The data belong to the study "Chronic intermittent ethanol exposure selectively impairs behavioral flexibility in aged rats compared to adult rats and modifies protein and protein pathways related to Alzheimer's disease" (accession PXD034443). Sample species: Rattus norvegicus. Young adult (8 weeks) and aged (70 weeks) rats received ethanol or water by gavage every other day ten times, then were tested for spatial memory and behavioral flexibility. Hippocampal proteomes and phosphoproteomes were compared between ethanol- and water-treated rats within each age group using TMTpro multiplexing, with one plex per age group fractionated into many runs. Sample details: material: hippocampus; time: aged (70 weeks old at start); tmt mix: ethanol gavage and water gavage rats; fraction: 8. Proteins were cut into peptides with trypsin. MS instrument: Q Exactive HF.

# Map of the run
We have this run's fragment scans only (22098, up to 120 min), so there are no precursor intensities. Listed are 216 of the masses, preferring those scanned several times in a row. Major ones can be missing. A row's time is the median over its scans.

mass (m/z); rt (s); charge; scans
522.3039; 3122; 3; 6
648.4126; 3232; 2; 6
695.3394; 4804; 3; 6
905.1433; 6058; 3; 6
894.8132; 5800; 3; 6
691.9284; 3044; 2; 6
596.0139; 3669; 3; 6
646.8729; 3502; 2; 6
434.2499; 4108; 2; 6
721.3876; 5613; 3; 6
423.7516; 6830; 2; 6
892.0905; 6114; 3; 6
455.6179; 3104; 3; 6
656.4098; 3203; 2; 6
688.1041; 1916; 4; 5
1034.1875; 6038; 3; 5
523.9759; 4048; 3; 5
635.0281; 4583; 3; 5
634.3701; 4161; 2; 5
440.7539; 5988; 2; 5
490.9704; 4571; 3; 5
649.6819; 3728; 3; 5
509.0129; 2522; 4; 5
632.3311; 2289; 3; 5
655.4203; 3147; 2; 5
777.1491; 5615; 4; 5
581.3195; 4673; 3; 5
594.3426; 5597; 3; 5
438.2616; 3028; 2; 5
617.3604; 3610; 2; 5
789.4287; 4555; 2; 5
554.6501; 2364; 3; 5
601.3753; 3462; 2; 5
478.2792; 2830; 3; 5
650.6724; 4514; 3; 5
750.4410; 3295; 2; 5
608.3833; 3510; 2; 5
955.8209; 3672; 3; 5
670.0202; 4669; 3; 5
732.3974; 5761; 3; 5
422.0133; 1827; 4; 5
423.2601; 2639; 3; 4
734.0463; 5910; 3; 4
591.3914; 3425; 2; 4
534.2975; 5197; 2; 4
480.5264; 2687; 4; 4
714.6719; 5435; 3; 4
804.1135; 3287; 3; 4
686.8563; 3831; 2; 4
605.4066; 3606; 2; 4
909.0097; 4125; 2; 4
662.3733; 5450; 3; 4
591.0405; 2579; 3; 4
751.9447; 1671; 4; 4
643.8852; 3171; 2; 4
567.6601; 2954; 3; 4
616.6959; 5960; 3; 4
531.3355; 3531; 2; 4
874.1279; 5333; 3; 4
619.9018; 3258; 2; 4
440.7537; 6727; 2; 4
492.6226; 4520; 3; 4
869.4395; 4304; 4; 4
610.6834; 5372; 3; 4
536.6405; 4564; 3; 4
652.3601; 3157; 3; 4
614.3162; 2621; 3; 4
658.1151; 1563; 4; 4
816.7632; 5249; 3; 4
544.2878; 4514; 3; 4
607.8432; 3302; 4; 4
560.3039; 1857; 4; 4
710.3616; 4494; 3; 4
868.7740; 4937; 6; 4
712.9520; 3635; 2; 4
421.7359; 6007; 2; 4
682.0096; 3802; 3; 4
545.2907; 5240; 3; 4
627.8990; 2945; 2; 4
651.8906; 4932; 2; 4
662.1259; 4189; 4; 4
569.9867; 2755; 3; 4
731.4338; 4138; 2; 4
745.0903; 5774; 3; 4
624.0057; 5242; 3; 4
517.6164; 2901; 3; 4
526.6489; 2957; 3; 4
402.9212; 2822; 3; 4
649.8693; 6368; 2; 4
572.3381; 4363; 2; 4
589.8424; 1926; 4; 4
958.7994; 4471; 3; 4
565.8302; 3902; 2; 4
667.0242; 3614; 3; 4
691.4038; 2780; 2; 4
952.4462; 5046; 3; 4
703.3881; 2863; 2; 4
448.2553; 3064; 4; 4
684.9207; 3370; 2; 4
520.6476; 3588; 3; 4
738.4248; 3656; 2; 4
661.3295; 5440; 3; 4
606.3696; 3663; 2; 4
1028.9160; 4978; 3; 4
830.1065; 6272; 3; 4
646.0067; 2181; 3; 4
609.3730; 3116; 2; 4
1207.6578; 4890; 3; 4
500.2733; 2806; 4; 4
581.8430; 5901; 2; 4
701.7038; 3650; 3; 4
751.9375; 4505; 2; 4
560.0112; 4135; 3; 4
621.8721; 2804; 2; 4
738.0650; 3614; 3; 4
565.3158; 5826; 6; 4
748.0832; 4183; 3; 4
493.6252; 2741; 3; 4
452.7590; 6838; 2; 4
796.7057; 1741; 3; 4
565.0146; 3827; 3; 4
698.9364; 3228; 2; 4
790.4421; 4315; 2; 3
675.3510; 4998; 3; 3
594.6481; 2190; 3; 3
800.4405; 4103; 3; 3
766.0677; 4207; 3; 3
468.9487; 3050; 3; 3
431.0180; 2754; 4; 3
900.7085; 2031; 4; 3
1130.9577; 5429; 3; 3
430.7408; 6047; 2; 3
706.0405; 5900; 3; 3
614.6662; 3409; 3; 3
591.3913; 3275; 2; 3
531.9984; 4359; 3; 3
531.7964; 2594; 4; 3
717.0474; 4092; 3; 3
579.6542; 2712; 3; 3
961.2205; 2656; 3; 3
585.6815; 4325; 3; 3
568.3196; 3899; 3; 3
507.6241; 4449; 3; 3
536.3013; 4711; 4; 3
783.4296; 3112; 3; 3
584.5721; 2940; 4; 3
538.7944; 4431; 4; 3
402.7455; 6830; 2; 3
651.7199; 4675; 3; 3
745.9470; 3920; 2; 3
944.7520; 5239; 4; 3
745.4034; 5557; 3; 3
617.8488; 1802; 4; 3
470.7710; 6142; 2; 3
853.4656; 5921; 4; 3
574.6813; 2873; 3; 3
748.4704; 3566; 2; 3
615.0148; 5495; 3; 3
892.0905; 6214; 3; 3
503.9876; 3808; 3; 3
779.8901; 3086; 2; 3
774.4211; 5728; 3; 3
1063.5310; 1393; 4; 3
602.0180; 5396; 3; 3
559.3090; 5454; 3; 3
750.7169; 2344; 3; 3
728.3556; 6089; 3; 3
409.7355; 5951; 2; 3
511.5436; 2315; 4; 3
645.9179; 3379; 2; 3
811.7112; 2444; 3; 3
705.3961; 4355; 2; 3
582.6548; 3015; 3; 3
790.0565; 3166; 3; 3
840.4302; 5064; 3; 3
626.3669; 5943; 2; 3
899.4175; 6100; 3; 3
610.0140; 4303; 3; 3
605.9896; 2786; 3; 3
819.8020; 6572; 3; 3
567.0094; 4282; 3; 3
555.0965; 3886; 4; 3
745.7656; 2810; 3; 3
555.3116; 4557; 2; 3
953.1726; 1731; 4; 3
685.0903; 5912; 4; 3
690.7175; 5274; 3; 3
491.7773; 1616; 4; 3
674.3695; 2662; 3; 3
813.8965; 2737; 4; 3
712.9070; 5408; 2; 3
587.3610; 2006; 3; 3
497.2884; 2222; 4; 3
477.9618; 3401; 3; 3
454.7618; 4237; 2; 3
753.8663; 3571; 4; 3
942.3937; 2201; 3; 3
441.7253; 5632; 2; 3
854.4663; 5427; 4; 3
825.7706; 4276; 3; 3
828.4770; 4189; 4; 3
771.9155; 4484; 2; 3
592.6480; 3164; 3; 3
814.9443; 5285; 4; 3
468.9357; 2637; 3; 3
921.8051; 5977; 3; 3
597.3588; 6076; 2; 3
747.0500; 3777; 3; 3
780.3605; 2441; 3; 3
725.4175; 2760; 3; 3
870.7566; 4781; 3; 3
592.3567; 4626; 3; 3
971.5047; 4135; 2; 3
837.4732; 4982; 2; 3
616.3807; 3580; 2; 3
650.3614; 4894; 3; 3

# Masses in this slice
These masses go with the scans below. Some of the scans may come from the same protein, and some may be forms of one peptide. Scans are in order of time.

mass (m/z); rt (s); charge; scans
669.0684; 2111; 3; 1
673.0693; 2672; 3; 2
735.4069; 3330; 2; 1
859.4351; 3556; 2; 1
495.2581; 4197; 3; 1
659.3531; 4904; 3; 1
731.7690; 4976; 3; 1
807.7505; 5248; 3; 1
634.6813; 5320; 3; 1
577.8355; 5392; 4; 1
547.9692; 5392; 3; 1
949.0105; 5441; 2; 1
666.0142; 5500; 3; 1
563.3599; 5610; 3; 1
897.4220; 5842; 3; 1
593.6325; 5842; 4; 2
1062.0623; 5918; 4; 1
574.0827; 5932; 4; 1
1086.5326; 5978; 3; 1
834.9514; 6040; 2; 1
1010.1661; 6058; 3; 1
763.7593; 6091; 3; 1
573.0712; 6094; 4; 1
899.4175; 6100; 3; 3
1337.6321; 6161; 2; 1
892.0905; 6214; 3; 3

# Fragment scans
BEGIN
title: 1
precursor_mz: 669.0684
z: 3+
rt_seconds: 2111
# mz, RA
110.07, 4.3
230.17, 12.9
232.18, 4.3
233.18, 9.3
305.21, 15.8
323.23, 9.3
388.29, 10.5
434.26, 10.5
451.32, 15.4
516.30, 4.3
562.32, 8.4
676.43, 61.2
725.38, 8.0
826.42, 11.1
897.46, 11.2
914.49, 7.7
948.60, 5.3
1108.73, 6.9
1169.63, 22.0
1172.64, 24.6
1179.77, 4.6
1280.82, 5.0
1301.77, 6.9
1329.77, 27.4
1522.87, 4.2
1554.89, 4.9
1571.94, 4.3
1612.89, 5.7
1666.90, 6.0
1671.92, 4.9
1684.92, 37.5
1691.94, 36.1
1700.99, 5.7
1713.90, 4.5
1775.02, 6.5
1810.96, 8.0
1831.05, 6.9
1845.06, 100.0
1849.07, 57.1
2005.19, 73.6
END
Ion assignments: p = 2005.19; y3 = 676.43; b6 = 1329.77; cleaved tag = 305.21; y1 = 451.32; b5 = 897.46; b4 = 826.42; b1 = 434.26; b2 = 562.32; b3 = 725.38; a6 = 1301.77; y4 = 1108.73; y6 = 1280.82; b8 = 1554.89; y5 = 1179.77; y8 = 1571.94
Hits:
1. [TMTpro]-EQYTAK[TMTpro]PQK[TMTpro]	0.99

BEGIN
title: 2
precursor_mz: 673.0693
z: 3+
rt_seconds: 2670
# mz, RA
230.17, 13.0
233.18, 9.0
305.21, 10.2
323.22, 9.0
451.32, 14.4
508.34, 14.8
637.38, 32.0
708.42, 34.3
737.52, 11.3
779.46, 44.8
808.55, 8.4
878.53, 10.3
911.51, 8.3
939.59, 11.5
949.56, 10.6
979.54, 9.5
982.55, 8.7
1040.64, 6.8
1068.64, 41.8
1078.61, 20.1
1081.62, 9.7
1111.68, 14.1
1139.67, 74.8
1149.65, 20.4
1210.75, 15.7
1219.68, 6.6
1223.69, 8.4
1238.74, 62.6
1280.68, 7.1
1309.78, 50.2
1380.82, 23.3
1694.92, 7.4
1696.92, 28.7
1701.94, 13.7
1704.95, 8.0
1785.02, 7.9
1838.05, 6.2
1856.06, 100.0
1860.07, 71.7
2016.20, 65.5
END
Ion assignments: b5 = 1139.67; b6 = 1238.74; b7 = 1309.78; y5 = 779.46; b4 = 1068.64; y4 = 708.42; y3 = 637.38; b8 = 1380.82; y8 = 1078.61; a6 = 1210.75; y2 = 508.34; y1 = 451.32; a5 = 1111.68; b3 = 939.59; b1 = 737.52; y7 = 949.56; y6 = 878.53; cleaved tag = 305.21; b2 = 808.55; y10 = 1280.68; a4 = 1040.64
Hits:
1. [TMTpro]-K[TMTpro]AMEAVAAQ[Deamidated]GK[TMTpro]	0.99

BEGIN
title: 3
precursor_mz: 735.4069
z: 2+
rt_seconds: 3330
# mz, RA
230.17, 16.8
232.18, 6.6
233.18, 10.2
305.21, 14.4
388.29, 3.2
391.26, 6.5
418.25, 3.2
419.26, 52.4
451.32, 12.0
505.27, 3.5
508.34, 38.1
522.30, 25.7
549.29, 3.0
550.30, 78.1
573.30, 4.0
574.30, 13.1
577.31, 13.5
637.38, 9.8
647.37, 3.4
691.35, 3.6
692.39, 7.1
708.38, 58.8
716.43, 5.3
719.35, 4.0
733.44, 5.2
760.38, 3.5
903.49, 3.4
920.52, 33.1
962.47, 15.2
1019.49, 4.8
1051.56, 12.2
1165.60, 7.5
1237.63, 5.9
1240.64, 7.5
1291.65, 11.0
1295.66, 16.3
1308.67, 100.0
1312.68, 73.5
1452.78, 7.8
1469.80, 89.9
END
Ion assignments: p = 1469.80; b2 = 550.30; a3 = 708.38; b1 = 419.26; y2 = 508.34; y5 = 920.52; a2 = 522.30; b5 = 962.47; cleaved tag = 305.21; y6 = 1051.56; y1 = 451.32; y3 = 637.38; a1 = 391.26; y4-H2O = 716.43; b6 = 1019.49; b3-NH3 = 719.35; y5-NH3 = 903.49
Hits:
1. [TMTpro]-NMWPEGK[TMTpro]	0.99

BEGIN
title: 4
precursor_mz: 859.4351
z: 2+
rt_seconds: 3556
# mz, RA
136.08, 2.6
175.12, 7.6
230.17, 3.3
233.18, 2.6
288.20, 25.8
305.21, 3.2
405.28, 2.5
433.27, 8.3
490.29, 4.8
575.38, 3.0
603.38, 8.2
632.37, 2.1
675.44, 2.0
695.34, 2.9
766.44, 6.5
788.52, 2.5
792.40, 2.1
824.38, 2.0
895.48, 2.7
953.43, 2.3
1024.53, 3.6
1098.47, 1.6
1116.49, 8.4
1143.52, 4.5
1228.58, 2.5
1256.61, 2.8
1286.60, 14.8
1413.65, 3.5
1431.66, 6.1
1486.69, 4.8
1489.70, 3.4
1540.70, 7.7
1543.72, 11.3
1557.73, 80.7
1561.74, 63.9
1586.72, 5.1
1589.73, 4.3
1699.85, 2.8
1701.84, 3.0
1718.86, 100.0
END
Ion assignments: b1 = 433.27; b3 = 603.38; y1 = 175.12; b4 = 766.44; b2 = 490.29; b7 = 1143.52; cleaved tag = 305.21; a3 = 575.38; b8 = 1256.61; Y immonium = 136.08; a1 = 405.28; y10 = 1228.58; y6 = 632.37; y7 = 792.40; y9-NH3 = 1098.47
Hits:
1. [TMTpro]-QGIYC[Carbamidomethyl]C[Carbamidomethyl]GLLSSR	0.90

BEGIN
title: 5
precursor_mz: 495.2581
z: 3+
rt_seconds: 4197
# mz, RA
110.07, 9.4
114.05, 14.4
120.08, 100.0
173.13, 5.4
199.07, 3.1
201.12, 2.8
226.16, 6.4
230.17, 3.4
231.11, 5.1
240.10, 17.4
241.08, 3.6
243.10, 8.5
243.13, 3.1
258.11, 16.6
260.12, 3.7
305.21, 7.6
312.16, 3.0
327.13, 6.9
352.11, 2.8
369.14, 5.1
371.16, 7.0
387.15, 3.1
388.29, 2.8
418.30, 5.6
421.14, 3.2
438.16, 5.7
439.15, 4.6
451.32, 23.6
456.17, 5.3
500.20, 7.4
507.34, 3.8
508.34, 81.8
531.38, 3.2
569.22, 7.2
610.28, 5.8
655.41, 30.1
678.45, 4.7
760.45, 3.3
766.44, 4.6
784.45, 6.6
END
Ion assignments: F immonium = 120.08; y2 = 508.34; y3 = 655.41; y1 = 451.32; internal EQ-H2O = 240.10; internal EQ = 258.11; b1 = 114.05; b2 = 243.10; cleaved tag = 305.21; b4 = 500.20; b5-H2O = 569.22; b3 = 371.16; y4 = 784.45; y1^2 = 226.16; internal SL-CO = 173.13; internal EQE-H2O = 369.14; y4-H2O = 766.44; internal LE = 243.13; internal EQE = 387.15; internal SL = 201.12
Hits:
1. [Acetyl]-AEQESLEFGK[TMTpro]	0.99

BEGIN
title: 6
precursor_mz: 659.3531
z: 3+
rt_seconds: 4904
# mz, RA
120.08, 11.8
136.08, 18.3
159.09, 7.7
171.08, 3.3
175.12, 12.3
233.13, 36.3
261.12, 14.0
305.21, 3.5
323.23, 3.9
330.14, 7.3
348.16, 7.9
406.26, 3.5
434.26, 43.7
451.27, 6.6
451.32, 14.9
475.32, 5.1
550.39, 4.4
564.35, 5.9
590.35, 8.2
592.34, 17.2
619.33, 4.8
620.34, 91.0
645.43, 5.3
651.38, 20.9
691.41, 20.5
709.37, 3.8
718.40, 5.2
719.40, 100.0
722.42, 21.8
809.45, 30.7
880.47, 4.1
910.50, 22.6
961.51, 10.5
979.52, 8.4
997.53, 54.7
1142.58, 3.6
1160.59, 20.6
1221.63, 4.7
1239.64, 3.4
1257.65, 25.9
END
Ion assignments: b3 = 719.40; b2 = 620.34; y9 = 997.53; b1 = 434.26; internal PY-CO = 233.13; y7 = 809.45; y11 = 1257.65; y8 = 910.50; y6 = 722.42; y5 = 651.38; y10 = 1160.59; a3 = 691.41; Y immonium = 136.08; a2 = 592.34; internal PY = 261.12; y1 = 175.12; b5-H2O = 961.51; b5 = 979.52; internal PYS = 348.16; W immonium = 159.09; internal PYS-H2O = 330.14; y3 = 451.27; y4 = 564.35; y10-H2O = 1142.58; a1 = 406.26; cleaved tag = 305.21; y11-H2O = 1239.64
Hits:
1. [TMTpro]-EWVPYSTSASLYIR	0.99

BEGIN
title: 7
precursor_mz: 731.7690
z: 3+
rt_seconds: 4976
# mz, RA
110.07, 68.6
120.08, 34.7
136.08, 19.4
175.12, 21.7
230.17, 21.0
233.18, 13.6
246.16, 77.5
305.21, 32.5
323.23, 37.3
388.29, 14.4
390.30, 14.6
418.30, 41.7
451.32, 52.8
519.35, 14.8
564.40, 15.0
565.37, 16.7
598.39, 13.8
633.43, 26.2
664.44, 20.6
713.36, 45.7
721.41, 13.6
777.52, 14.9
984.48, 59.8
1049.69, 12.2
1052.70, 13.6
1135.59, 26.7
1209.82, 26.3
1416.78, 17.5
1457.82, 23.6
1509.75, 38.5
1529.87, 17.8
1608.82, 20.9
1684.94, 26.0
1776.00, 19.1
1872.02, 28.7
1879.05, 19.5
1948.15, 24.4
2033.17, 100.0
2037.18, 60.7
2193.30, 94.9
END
Ion assignments: p = 2193.30; y2 = 246.16; y8 = 984.48; b1 = 418.30; F immonium = 120.08; cleaved tag = 305.21; b5 = 1209.82; b11 = 1948.15; y1 = 175.12; b3 = 664.44; Y immonium = 136.08; y12 = 1776.00; y10 = 1529.87; y9 = 1416.78; b2 = 565.37; b4 = 777.52; a1 = 390.30
Hits:
1. [TMTpro]-LFVIK[TMTpro]PSLYYDAR	0.99

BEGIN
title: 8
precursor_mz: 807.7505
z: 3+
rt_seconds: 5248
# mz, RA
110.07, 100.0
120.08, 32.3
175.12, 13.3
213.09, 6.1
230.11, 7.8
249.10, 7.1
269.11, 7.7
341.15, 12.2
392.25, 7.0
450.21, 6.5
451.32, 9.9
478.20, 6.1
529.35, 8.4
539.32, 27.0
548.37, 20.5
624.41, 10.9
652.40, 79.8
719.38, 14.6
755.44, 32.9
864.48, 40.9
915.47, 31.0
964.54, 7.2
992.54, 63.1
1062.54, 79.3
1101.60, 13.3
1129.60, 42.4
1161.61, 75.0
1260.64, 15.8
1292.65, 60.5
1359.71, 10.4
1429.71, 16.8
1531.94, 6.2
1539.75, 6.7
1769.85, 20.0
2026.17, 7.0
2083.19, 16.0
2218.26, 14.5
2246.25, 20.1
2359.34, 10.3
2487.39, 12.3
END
Ion assignments: H immonium = 110.07; b3 = 652.40; y8 = 1062.54; y9 = 1161.61; b6 = 992.54; y10 = 1292.65; b7 = 1129.60; b5 = 864.48; y6 = 755.44; F immonium = 120.08; y7 = 915.47; b2 = 539.32; y14 = 1769.85; y11 = 1429.71; b8 = 1260.64; a7 = 1101.60; y1 = 175.12; internal PDQ = 341.15; a3 = 624.41; b9 = 1359.71; y4 = 529.35; internal HM = 269.11; a6 = 964.54; b1 = 392.25; y12-H2O = 1539.75; internal PDQH = 478.20; internal PD = 213.09
Hits:
1. [TMTpro]-SFIPDQHMVFC[Carbamidomethyl]PEQLLR	0.99

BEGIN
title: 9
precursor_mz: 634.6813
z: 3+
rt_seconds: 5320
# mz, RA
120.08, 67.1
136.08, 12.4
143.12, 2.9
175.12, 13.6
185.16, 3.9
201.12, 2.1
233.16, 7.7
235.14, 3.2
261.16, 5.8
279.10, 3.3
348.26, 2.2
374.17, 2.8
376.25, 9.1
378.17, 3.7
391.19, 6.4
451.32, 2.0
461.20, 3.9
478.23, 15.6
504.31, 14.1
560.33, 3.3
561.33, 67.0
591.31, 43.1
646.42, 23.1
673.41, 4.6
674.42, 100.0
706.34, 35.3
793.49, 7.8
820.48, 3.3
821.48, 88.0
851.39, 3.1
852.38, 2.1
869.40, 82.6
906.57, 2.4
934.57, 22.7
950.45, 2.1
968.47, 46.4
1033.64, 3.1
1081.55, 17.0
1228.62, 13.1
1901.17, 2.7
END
Ion assignments: b4 = 674.42; b5 = 821.48; y7 = 869.40; F immonium = 120.08; b3 = 561.33; y8 = 968.47; y5 = 591.31; y6 = 706.34; a4 = 646.42; b6 = 934.57; y9 = 1081.55; y4 = 478.23; b2 = 504.31; y1 = 175.12; y10 = 1228.62; Y immonium = 136.08; b1 = 376.25; a5 = 793.49; internal IF-CO = 233.16; y3 = 391.19; internal IF = 261.16; y4-NH3 = 461.20; internal VYD = 378.17; internal YD = 279.10; b7 = 1033.64; y7-H2O = 851.39; y3-NH3 = 374.17; a6 = 906.57; a1 = 348.26; y8-H2O = 950.45; y7-NH3 = 852.38; internal IS = 201.12
Hits:
1. [TMTpro]-AQGIFLVYDISSER	0.99

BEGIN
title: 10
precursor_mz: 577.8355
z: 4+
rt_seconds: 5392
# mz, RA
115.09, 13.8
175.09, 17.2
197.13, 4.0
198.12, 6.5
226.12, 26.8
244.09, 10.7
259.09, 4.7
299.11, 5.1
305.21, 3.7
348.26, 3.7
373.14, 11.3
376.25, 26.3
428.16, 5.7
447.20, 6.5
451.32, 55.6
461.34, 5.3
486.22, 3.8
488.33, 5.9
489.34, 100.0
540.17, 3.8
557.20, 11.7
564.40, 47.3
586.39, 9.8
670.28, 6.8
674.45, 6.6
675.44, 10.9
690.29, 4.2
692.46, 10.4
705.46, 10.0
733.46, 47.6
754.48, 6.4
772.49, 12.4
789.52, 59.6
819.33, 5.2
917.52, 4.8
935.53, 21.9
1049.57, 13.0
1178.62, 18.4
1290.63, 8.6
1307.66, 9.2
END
Ion assignments: b2 = 489.34; y4 = 789.52; y1 = 451.32; b4 = 733.46; y2 = 564.40; internal PQ = 226.12; b1 = 376.25; b5 = 935.53; b7 = 1178.62; b6 = 1049.57; y4-NH3 = 772.49; internal NEE = 373.14; y3-NH3 = 675.44; internal NE = 244.09; y3 = 692.46; a4 = 705.46; b3 = 586.39; b8 = 1307.66; b8-NH3 = 1290.63; y3-H2O = 674.45; internal PFW[Oxidation] = 447.20; internal PQ-CO = 198.12; a2 = 461.34; internal PFW[Oxidation]NEE = 819.33; b5-H2O = 917.52; internal EE = 259.09; internal PFW[Oxidation]NE = 690.29; internal VP = 197.13; internal NEEI = 486.22; a1 = 348.26; cleaved tag = 305.21
Hits:
1. [TMTpro]-ALPFW[Oxidation]NEEIVPQIK[TMTpro]	0.90

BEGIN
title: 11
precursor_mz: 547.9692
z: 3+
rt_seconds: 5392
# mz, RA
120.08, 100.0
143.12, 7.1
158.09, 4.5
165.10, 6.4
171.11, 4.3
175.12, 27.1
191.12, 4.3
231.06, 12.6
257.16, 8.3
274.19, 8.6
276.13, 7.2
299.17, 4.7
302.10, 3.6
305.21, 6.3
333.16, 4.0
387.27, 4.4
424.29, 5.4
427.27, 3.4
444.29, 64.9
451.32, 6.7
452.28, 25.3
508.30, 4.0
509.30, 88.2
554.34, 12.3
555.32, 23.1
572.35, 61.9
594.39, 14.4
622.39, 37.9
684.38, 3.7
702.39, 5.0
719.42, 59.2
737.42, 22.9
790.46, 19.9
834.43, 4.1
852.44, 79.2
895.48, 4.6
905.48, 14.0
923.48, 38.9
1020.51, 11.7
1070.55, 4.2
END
Ion assignments: F immonium = 120.08; b2 = 509.30; b5 = 852.44; y4 = 444.29; y5 = 572.35; y6 = 719.42; b6 = 923.48; b3 = 622.39; y1 = 175.12; b1 = 452.28; y5-NH3 = 555.32; b4 = 737.42; y7 = 790.46; a3 = 594.39; y8 = 905.48; internal DD = 231.06; y9 = 1020.51; y2 = 274.19; y2-NH3 = 257.16; internal FQ = 276.13; internal GI-CO = 143.12; cleaved tag = 305.21; a1 = 424.29; y6-NH3 = 702.39; internal QGL = 299.17; a6 = 895.48; y1-NH3 = 158.09; y3 = 387.27; internal GI = 171.11; b7 = 1070.55; b5-H2O = 834.43; internal FQG = 333.16; internal DDA = 302.10; y4-NH3 = 427.27
Hits:
1. [TMTpro]-FGIDDAFQGLVR	0.99

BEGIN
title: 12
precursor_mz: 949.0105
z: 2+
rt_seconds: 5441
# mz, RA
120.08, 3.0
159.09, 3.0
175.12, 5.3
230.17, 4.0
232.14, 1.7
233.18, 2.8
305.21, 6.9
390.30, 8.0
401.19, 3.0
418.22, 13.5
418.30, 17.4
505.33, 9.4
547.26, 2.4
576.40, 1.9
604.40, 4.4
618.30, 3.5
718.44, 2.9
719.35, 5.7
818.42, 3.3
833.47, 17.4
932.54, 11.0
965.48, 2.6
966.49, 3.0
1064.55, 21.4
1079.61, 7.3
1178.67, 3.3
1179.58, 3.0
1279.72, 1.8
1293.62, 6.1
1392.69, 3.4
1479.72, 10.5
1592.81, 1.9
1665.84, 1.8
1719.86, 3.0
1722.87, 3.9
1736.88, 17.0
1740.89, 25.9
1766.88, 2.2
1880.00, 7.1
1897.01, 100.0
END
Ion assignments: p = 1897.01; y9 = 1064.55; b5 = 833.47; b1 = 418.30; y3 = 418.22; b6 = 932.54; y13 = 1479.72; b2 = 505.33; a1 = 390.30; b7 = 1079.61; cleaved tag = 305.21; y11 = 1293.62; y6 = 719.35; y1 = 175.12; b3 = 604.40; y5 = 618.30; y12 = 1392.69; y7 = 818.42; b8 = 1178.67; W immonium = 159.09; F immonium = 120.08; y10 = 1179.58; y3-NH3 = 401.19; y8 13C = 966.49; b4 = 718.44; y8 = 965.48; y4 = 547.26; a3 = 576.40; b9 = 1279.72; y2 = 232.14
Hits:
1. [TMTpro]-LSVNDVFVTAEWGR	0.99

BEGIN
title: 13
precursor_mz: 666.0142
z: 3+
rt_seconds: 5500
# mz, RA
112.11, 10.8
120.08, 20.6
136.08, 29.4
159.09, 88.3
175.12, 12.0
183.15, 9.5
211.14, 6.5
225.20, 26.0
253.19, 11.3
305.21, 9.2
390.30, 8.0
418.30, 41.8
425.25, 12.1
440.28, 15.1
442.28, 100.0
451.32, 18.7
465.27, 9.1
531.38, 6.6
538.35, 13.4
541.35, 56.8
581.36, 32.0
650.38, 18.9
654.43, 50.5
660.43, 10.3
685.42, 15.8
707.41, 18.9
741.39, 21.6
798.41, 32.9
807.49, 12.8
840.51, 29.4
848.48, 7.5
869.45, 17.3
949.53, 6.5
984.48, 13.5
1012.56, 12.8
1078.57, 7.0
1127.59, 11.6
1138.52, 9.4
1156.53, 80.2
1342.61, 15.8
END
Ion assignments: y4 = 442.28; W immonium = 159.09; b8 = 1156.53; y5 = 541.35; y6 = 654.43; b1 = 418.30; b4 = 798.41; b2 = 581.36; Y immonium = 136.08; y7 = 840.51; b3 = 741.39; b5 = 869.45; b9 = 1342.61; b6 = 984.48; y9 = 1012.56; y4-NH3 = 425.25; y1 = 175.12; y10 = 1127.59; internal PL-CO = 183.15; b8-H2O = 1138.52; cleaved tag = 305.21; a1 = 390.30; internal PL = 211.14
Hits:
1. [TMTpro]-LYC[Carbamidomethyl]GADGDWLVPLGR	0.99

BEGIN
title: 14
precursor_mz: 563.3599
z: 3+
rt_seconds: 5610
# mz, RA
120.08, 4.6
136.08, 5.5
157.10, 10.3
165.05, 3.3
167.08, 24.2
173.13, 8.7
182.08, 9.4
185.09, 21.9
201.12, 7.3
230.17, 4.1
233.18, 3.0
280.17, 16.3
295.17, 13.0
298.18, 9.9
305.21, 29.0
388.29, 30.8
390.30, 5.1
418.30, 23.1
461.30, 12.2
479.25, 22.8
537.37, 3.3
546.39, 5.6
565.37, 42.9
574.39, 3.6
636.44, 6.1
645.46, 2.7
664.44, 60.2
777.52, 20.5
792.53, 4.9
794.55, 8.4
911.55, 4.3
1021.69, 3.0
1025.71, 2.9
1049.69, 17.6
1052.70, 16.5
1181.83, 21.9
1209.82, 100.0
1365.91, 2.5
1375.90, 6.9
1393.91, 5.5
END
Against scan 7, the neutral mass is about 505.23 Da lighter. Recurring here: that scan's b1, b2, b3, b4 and b5. Shifted by that mass: that scan's y8 to 479.25 (y4 here), y9 to 911.55 (y5 here).
Ion assignments: b5 = 1209.82; b3 = 664.44; b2 = 565.37; cleaved tag = 305.21; internal PS-H2O = 167.08; b1 = 418.30; y4 = 479.25; internal PS = 185.09; a5 = 1181.83; b4 = 777.52; internal PSL-H2O = 280.17; y2 = 295.17; internal PS-CO = 157.10; internal PSL = 298.18; y1 = 182.08; internal SL-CO = 173.13; internal SL = 201.12; b7-H2O = 1375.90; a3 = 636.44; internal IK[TMTpro] = 546.39; Y immonium = 136.08; b7 = 1393.91; a1 = 390.30; internal FVIK[TMTpro] = 792.53; F immonium = 120.08; y5 = 911.55; a2 = 537.37; internal VIK[TMTpro] = 645.46; a7 = 1365.91
Hits:
1. [TMTpro]-LFVIK[TMTpro]PSLY	0.99

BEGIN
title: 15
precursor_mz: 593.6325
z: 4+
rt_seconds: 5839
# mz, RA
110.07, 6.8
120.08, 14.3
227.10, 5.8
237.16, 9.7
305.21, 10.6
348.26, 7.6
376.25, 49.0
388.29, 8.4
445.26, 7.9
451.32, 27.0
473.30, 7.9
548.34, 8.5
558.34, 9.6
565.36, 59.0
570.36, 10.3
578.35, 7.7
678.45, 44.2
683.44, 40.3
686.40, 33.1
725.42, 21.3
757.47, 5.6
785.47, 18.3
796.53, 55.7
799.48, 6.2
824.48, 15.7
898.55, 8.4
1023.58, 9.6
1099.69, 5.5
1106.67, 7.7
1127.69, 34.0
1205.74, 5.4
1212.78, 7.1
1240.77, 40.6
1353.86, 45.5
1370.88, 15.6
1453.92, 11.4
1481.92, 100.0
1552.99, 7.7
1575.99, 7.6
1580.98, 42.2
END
Ion assignments: b11 = 1481.92; y2 = 565.36; b5 = 796.53; b1 = 376.25; b10 = 1353.86; y3 = 678.45; b12 = 1580.98; b9 = 1240.77; b4 = 683.44; b8 = 1127.69; internal PPHLLQ = 686.40; y1 = 451.32; a11 = 1453.92; cleaved tag = 305.21; b3 = 570.36; internal PPHLL = 558.34; y2-NH3 = 548.34; b2 = 473.30; internal LPPH = 445.26; a12 = 1552.99; y11 = 1575.99; a1 = 348.26; a9 = 1212.78; H immonium = 110.07; a8 = 1099.69
Hits:
1. [TMTpro]-APPILPPHLLQVILNK[TMTpro]	0.99

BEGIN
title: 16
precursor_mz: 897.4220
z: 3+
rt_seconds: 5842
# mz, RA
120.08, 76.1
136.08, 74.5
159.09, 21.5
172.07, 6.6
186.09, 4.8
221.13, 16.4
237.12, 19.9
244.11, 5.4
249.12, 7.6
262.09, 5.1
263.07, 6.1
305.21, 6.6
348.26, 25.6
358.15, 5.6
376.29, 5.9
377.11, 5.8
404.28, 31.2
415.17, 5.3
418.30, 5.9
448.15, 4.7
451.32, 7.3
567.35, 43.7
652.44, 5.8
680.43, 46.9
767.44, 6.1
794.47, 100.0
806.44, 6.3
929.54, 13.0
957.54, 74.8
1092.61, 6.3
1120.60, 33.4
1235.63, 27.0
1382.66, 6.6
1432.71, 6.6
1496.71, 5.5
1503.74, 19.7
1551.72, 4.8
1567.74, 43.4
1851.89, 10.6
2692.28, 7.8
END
Ion assignments: b4 = 794.47; F immonium = 120.08; b5 = 957.54; Y immonium = 136.08; b3 = 680.43; b2 = 567.35; b10 = 1567.74; b6 = 1120.60; b1 = 404.28; b7 = 1235.63; W immonium = 159.09; y2 = 237.12; b10-CH4SO = 1503.74; internal TF-CO = 221.13; a5 = 929.54; b13 = 1851.89; internal TF = 249.12; internal NG = 172.07; b9-CH4SO = 1432.71; cleaved tag = 305.21; b8 = 1382.66; a6 = 1092.61; internal DM[Oxidation] = 263.07; a1 = 376.29; internal DM[Oxidation]N = 377.11; a3 = 652.44; internal GWN = 358.15; b9 = 1496.71; internal GW = 244.11; internal GWNG = 415.17; internal M[Oxidation]N = 262.09; internal NA = 186.09; internal DM[Oxidation]NA = 448.15
Hits:
1. [TMTpro]-VYINYYDM[Oxidation]NAANVGWNGSTFA	0.99

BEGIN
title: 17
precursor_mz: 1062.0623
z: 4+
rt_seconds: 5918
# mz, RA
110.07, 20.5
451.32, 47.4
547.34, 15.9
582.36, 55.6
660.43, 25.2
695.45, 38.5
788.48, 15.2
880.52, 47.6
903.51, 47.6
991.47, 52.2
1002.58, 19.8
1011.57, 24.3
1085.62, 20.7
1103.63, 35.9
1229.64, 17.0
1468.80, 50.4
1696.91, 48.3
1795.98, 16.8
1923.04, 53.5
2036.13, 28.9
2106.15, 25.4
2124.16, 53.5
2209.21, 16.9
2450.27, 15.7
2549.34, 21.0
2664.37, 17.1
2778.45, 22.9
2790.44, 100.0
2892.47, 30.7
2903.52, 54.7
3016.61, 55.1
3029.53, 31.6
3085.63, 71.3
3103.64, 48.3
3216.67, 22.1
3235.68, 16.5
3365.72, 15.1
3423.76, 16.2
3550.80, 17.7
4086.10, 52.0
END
Ion assignments: b23 = 2790.44; b26-H2O = 3085.63; y2 = 582.36; b25 = 3016.61; b24 = 2903.52; b10 = 1468.80; b12 = 1696.91; b26 = 3103.64; y5 = 880.52; b5 = 903.51; y1 = 451.32; y3 = 695.45; b7 = 1103.63; y25 = 3029.53; y24 = 2892.47; b3 = 660.43; y6 = 1011.57; b27-H2O = 3216.67; y21 = 2549.34; b7-H2O = 1085.62; H immonium = 110.07; b6 = 1002.58; b30 = 3550.80; y22 = 2664.37; y8 = 1229.64; b13 = 1795.98; b2 = 547.34; y20 = 2450.27; b4 = 788.48; b28 = 3365.72
Hits:
1. [TMTpro]-EIIQDVTLHDLDVANARPQGGQDILSMMGQLMK[TMTpro]	0.99

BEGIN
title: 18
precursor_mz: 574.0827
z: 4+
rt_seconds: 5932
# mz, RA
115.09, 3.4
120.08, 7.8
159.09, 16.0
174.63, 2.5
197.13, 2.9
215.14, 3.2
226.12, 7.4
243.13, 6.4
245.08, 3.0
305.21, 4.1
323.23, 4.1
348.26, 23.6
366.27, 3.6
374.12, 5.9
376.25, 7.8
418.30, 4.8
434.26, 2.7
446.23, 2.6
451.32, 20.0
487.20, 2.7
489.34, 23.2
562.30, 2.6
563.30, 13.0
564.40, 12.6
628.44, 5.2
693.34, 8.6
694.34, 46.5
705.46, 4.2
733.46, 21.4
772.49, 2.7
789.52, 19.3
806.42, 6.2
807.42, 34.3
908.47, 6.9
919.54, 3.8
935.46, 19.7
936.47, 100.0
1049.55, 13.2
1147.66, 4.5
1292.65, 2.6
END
Compared with scan 10, this peptide measures about 15.01 Da lighter. Recurring here: scan 10's b1, b2, b4, y1, y2 and y4. Shifted by that mass: scan 10's b8 to 1292.65.
Ion assignments: a1 = 348.26; b2 = 489.34; b4 = 733.46; y1 = 451.32; y4 = 789.52; W immonium = 159.09; y2 = 564.40; F immonium = 120.08; b1 = 376.25; internal N[Deamidated]EE = 374.12; a4 = 705.46; cleaved tag = 305.21; b5 = 919.54; internal N[Deamidated]EEI = 487.20; y4-NH3 = 772.49; b8 = 1292.65
Hits:
1. [TMTpro]-ALPFWN[Deamidated]EEIVPQIK[TMTpro]	0.95

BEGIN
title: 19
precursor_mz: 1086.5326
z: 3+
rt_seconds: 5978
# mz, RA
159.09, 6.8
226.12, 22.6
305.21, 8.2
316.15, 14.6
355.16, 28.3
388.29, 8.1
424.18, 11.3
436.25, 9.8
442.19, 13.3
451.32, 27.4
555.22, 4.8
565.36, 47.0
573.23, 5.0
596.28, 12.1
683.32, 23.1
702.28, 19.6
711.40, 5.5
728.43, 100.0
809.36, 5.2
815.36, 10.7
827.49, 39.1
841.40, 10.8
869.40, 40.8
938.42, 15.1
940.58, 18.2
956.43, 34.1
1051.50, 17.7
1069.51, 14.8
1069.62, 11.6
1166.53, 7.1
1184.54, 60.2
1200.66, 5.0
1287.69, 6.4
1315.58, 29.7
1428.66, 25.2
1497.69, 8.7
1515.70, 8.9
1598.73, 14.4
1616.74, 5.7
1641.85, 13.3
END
Ion assignments: y3 = 728.43; b7 = 1184.54; y2 = 565.36; b4 = 869.40; y4 = 827.49; b5 = 956.43; b8 = 1315.58; internal PQE = 355.16; y1 = 451.32; b9 = 1428.66; b3 = 683.32; internal PQ = 226.12; internal PQESME = 702.28; y5 = 940.58; b6-H2O = 1051.50; b5-H2O = 938.42; b6 = 1069.51; internal SLD = 316.15; b11-H2O = 1598.73; y11 = 1641.85; internal PQES = 442.19; b2 = 596.28; y6 = 1069.62; a4 = 841.40; b1 = 436.25; b10 = 1515.70; b10-H2O = 1497.69; cleaved tag = 305.21; b7-H2O = 1166.53; W immonium = 159.09; y8 = 1287.69; b11 = 1616.74; y3-NH3 = 711.40; internal PQESM = 573.23; y7 = 1200.66
Hits:
1. [TMTpro]-MC[Carbamidomethyl]SWSLDMLSTPQESMELVYNK[TMTpro]	0.99

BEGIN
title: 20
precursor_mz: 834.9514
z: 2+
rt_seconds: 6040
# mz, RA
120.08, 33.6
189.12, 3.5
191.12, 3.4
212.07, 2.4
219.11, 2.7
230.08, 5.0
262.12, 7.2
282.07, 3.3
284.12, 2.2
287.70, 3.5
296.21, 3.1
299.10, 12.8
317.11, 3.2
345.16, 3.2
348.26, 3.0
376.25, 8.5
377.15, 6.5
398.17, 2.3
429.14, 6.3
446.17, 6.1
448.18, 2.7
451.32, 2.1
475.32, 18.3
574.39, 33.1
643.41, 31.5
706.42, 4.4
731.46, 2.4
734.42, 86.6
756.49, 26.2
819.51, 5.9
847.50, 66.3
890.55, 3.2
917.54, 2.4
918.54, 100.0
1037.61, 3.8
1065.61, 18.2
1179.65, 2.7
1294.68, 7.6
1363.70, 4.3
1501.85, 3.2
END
Ion assignments: b6 = 918.54; b4 = 734.42; b5 = 847.50; F immonium = 120.08; b3 = 574.39; b2 = 475.32; b7 = 1065.61; internal NDS-H2O = 299.10; b1 = 376.25; b9 = 1294.68; internal FN = 262.12; internal FND = 377.15; a5 = 819.51; internal ND = 230.08; a4 = 706.42; b10-H2O = 1363.70; a7 = 1037.61; y2 = 189.12; internal AF-CO = 191.12; internal C[Carbamidomethyl]LA = 345.16; internal NDS = 317.11; a6 = 890.55; a1 = 348.26; internal AF = 219.11; b8 = 1179.65; internal AFND = 448.18
Hits:
1. [TMTpro]-AVVC[Carbamidomethyl]LAFNDSVLG	0.99

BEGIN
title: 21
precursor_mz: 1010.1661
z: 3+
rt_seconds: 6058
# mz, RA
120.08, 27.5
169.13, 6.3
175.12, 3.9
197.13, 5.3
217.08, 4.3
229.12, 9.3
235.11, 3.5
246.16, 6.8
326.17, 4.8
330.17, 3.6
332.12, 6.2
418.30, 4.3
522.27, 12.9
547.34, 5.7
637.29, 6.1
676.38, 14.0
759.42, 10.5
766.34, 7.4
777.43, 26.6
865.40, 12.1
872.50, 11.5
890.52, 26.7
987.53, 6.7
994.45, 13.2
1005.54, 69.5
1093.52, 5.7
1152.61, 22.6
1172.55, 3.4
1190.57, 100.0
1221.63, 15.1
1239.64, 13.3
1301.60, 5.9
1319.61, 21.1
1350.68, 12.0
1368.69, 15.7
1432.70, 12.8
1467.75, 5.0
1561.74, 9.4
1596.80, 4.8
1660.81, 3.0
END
Ion assignments: y10 = 1190.57; b6 = 1005.54; F immonium = 120.08; b5 = 890.52; b4 = 777.43; b7 = 1152.61; y11 = 1319.61; b9 = 1368.69; b8-H2O = 1221.63; b3 = 676.38; b8 = 1239.64; y8 = 994.45; y4 = 522.27; y12 = 1432.70; y7 = 865.40; b9-H2O = 1350.68; b5-H2O = 872.50; b4-H2O = 759.42; y13 = 1561.74; internal LD = 229.12; y6 = 766.34; y2 = 246.16; b6-H2O = 987.53; internal PV-CO = 169.13; y5 = 637.29; y11-H2O = 1301.60; y9 = 1093.52; b2 = 547.34; internal PV = 197.13; b10 = 1467.75; internal EPV = 326.17; b11 = 1596.80; internal SE = 217.08; b1 = 418.30; y1 = 175.12; internal TLD = 330.17; internal FS = 235.11; y10-H2O = 1172.55; y14 = 1660.81
Hits:
1. [TMTpro]-LEETLDFSEVELEPVEVEDFEAR	0.99

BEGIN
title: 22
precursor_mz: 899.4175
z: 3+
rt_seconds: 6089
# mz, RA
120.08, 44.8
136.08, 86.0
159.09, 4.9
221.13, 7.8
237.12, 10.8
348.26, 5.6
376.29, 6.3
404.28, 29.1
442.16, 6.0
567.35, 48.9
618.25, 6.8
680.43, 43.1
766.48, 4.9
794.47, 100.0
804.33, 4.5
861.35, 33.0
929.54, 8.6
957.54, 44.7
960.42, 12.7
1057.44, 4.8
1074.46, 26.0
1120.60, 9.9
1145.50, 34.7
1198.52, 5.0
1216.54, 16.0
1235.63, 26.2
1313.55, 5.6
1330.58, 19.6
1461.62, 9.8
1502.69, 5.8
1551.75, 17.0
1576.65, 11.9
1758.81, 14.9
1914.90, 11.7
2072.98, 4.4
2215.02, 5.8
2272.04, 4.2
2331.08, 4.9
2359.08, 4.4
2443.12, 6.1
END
Ion assignments: none made
Hits: none found

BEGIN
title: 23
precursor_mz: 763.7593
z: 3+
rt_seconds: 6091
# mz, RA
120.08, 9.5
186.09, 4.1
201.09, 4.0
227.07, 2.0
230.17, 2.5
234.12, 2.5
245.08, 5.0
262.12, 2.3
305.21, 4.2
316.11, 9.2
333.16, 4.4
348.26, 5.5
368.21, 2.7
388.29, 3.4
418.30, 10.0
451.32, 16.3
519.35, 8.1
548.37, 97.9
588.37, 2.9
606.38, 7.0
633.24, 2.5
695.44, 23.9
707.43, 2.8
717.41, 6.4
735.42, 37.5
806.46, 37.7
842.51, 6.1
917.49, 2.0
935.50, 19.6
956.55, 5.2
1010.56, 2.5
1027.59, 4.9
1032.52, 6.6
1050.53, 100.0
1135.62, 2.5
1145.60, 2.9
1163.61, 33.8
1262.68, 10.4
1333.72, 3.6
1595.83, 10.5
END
Ion assignments: b7 = 1050.53; y2 = 548.37; b5 = 806.46; b4 = 735.42; b8 = 1163.61; y3 = 695.44; b6 = 935.50; y1 = 451.32; b9 = 1262.68; b1 = 418.30; F immonium = 120.08; internal AED = 316.11; b2 = 519.35; b3 = 606.38; b7-H2O = 1032.52; b4-H2O = 717.41; y4 = 842.51; y5 = 956.55; internal ED = 245.08; y6 = 1027.59; internal ANF = 333.16; cleaved tag = 305.21; internal AN = 186.09; internal EA = 201.09; b10 = 1333.72; b8-H2O = 1145.60; b3-H2O = 588.37; a4 = 707.43; internal NF-CO = 234.12; y6-NH3 = 1010.56; a8 = 1135.62; internal NF = 262.12; internal ED-H2O = 227.07; b6-H2O = 917.49
Hits:
1. [TMTpro]-ITSEAEDLVANFFPK[TMTpro]	0.99

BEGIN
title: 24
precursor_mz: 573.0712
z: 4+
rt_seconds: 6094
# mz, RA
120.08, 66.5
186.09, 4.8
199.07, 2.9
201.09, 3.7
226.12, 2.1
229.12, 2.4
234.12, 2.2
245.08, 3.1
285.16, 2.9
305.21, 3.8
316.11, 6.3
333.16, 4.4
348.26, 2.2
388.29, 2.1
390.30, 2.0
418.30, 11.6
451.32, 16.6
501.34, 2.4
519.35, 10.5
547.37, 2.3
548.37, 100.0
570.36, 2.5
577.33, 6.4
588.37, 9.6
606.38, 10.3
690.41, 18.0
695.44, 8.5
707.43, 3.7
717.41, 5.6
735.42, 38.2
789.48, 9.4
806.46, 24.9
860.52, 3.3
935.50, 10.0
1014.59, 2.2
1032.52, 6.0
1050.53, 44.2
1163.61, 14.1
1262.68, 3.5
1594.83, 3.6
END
The same neutral mass as scan 23, at another charge and at about the same time. Shared peaks include that scan's b5, b6, b7, b8, b9, y1, y2 and y3.
Ion assignments: y2 = 548.37; F immonium = 120.08; b7 = 1050.53; b4 = 735.42; b5 = 806.46; y1 = 451.32; b8 = 1163.61; b1 = 418.30; b2 = 519.35; b3 = 606.38; b6 = 935.50; b3-H2O = 588.37; y3 = 695.44; internal AED = 316.11; b7-H2O = 1032.52; b4-H2O = 717.41; internal AN = 186.09; internal ANF = 333.16; cleaved tag = 305.21; a4 = 707.43; internal EA = 201.09; b12 = 1594.83; b9 = 1262.68; internal ED = 245.08; internal VAN = 285.16; b2-H2O = 501.34; internal DL = 229.12; a1 = 390.30
Hits:
1. [TMTpro]-ITSEAEDLVANFFPK[TMTpro]	0.99

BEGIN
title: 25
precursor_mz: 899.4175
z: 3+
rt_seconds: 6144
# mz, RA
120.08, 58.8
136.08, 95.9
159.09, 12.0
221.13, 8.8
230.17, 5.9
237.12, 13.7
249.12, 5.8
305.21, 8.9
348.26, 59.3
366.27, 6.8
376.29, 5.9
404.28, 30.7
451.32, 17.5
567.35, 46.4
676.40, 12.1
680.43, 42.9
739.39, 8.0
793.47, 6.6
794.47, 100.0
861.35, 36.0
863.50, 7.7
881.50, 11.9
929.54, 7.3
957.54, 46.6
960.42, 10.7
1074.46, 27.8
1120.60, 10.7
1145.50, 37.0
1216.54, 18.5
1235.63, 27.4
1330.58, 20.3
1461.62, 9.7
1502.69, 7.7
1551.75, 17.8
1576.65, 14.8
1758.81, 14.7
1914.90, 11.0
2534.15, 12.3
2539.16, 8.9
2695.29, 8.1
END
Ion assignments: none made
Hits: no confident match

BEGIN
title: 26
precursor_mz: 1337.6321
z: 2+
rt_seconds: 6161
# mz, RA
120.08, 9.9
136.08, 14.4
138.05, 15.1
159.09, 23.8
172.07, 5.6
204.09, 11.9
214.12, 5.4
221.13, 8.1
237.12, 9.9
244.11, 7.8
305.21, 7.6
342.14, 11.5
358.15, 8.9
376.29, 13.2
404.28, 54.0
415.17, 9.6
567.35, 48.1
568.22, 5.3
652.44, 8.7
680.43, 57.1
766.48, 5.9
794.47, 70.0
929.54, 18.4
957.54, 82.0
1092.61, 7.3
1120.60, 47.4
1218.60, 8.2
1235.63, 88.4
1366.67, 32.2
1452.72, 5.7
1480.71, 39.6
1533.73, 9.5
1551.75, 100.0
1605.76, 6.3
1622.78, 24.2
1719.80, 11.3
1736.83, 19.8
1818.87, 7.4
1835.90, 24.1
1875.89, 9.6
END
Compared with scan 16, the neutral mass is about 15.99 Da lighter. Shared peaks include scan 16's b1, b2, b3, b4, b5, b6, b7 and y2. Moved by the same mass: that scan's b8 to 1366.67, b9 to 1480.71, b10 to 1551.75, b13 to 1835.90.
Ion assignments: b10 = 1551.75; b7 = 1235.63; b5 = 957.54; b4 = 794.47; b3 = 680.43; b1 = 404.28; b2 = 567.35; b6 = 1120.60; b9 = 1480.71; b8 = 1366.67; b11 = 1622.78; b13 = 1835.90; W immonium = 159.09; b12 = 1736.83; a5 = 929.54; Y immonium = 136.08; a1 = 376.29; b12-NH3 = 1719.80; F immonium = 120.08; y2 = 237.12; b14-NH3 = 1875.89; internal GWNG = 415.17; b10-H2O = 1533.73; internal GWN = 358.15; a3 = 652.44; b7-NH3 = 1218.60; internal GW = 244.11; cleaved tag = 305.21; b13-NH3 = 1818.87; a6 = 1092.61; b11-NH3 = 1605.76; a4 = 766.48; a9 = 1452.72; internal NG = 172.07; internal NV = 214.12
Hits:
1. [TMTpro]-VYINYYDMNAANVGWNGSTFA	0.99

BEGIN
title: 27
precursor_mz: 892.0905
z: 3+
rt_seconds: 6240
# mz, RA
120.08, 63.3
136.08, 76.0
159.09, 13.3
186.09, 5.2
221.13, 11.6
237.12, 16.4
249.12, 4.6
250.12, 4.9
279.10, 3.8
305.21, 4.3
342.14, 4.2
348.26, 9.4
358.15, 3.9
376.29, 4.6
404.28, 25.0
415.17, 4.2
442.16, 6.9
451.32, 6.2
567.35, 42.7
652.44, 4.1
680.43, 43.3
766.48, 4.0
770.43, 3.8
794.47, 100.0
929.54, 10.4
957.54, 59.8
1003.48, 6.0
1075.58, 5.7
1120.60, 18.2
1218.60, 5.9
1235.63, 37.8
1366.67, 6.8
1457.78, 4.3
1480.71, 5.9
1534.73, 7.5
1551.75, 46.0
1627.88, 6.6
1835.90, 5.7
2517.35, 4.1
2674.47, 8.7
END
The same neutral mass as scan 26, in a different charge state. The peaks in common include scan 26's b5, b6, b7, b8, b9, b10, b13 and y2.
Ion assignments: b4 = 794.47; Y immonium = 136.08; F immonium = 120.08; b5 = 957.54; b10 = 1551.75; b3 = 680.43; b2 = 567.35; b7 = 1235.63; b1 = 404.28; b6 = 1120.60; y2 = 237.12; W immonium = 159.09; internal TF-CO = 221.13; a5 = 929.54; b10-NH3 = 1534.73; internal YYD = 442.16; b8 = 1366.67; b7-NH3 = 1218.60; b9 = 1480.71; b13 = 1835.90; internal NA = 186.09; a1 = 376.29; internal TF = 249.12; cleaved tag = 305.21; internal GWNG = 415.17; a3 = 652.44; a4 = 766.48; internal GWN = 358.15; internal YD = 279.10
Hits:
1. [TMTpro]-VYINYYDMNAANVGWNGSTFA	0.99

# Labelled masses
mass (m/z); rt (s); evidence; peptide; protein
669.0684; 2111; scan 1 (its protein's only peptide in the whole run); [TMTpro]-EQYTAK[TMTpro]PQK[TMTpro]; Sorcs1 (rests on one peptide)
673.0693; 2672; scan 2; [TMTpro]-K[TMTpro]AMEAVAAQ[Deamidated]GK[TMTpro]; Pgam1 (or a close relative)
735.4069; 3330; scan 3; [TMTpro]-NMWPEGK[TMTpro]; Myo1d
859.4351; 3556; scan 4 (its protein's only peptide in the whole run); [TMTpro]-QGIYC[Carbamidomethyl]C[Carbamidomethyl]GLLSSR; Pgbd5 (rests on one peptide)
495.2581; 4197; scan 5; [Acetyl]-AEQESLEFGK[TMTpro]; Myo1d
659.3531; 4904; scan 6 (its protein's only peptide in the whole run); [TMTpro]-EWVPYSTSASLYIR; Bcat1 (rests on one peptide)
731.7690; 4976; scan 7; [TMTpro]-LFVIK[TMTpro]PSLYYDAR; Ndufb5
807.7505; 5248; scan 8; [TMTpro]-SFIPDQHMVFC[Carbamidomethyl]PEQLLR; Atg9a
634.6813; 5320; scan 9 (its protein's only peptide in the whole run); [TMTpro]-AQGIFLVYDISSER; Rab15 (rests on one peptide)
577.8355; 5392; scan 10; [TMTpro]-ALPFW[Oxidation]NEEIVPQIK[TMTpro]; Pgam1
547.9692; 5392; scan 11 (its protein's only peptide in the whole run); [TMTpro]-FGIDDAFQGLVR; Rit2 (rests on one peptide)
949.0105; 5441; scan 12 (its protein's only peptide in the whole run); [TMTpro]-LSVNDVFVTAEWGR; Prdx5 (rests on one peptide)
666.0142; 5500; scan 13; [TMTpro]-LYC[Carbamidomethyl]GADGDWLVPLGR; Epha6
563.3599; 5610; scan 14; [TMTpro]-LFVIK[TMTpro]PSLY; Ndufb5
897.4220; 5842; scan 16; [TMTpro]-VYINYYDM[Oxidation]NAANVGWNGSTFA; Mif
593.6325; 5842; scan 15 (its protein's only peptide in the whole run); [TMTpro]-APPILPPHLLQVILNK[TMTpro]; Prkab1 (rests on one peptide)
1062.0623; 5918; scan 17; [TMTpro]-EIIQDVTLHDLDVANARPQGGQDILSMMGQLMK[TMTpro]; Ruvbl1
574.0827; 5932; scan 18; [TMTpro]-ALPFWN[Deamidated]EEIVPQIK[TMTpro]; Pgam1
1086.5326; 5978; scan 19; [TMTpro]-MC[Carbamidomethyl]SWSLDMLSTPQESMELVYNK[TMTpro]; Dynein cytoplasmic 1 intermediate chain 1D (A0A173DW41)
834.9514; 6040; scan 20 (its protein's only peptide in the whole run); [TMTpro]-AVVC[Carbamidomethyl]LAFNDSVLG; Mlst8 (rests on one peptide)
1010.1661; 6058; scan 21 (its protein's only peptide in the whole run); [TMTpro]-LEETLDFSEVELEPVEVEDFEAR; Amfr (rests on one peptide)
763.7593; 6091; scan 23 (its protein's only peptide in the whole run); [TMTpro]-ITSEAEDLVANFFPK[TMTpro]; Psme3 (rests on one peptide)
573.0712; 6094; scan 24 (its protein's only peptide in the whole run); [TMTpro]-ITSEAEDLVANFFPK[TMTpro]; Psme3 (rests on one peptide)
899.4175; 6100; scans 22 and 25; unknown; -
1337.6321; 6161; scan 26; [TMTpro]-VYINYYDMNAANVGWNGSTFA; Mif
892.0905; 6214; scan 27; [TMTpro]-VYINYYDMNAANVGWNGSTFA; Mif

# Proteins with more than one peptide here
- Scans 2, 10 and 18: 2 peptides of Phosphoglycerate mutase 1 (Pgam1, P25113). These scans cover residues 163-176 and 241-251 of its 254 residues. 1 of the peptides could also come from a close relative.
- Scans 3 and 5: 2 peptides of Unconventional myosin-Id (Myo1d, Q63357). These scans cover residues 2-11 and 545-551 of its 1006 residues.
- Scans 7 and 14: 2 peptides of NADH dehydrogenase [ubiquinone] 1 beta subcomplex subunit 5, mitochondrial (Ndufb5, D4A565). These scans cover residues 96-108 of its 231 residues.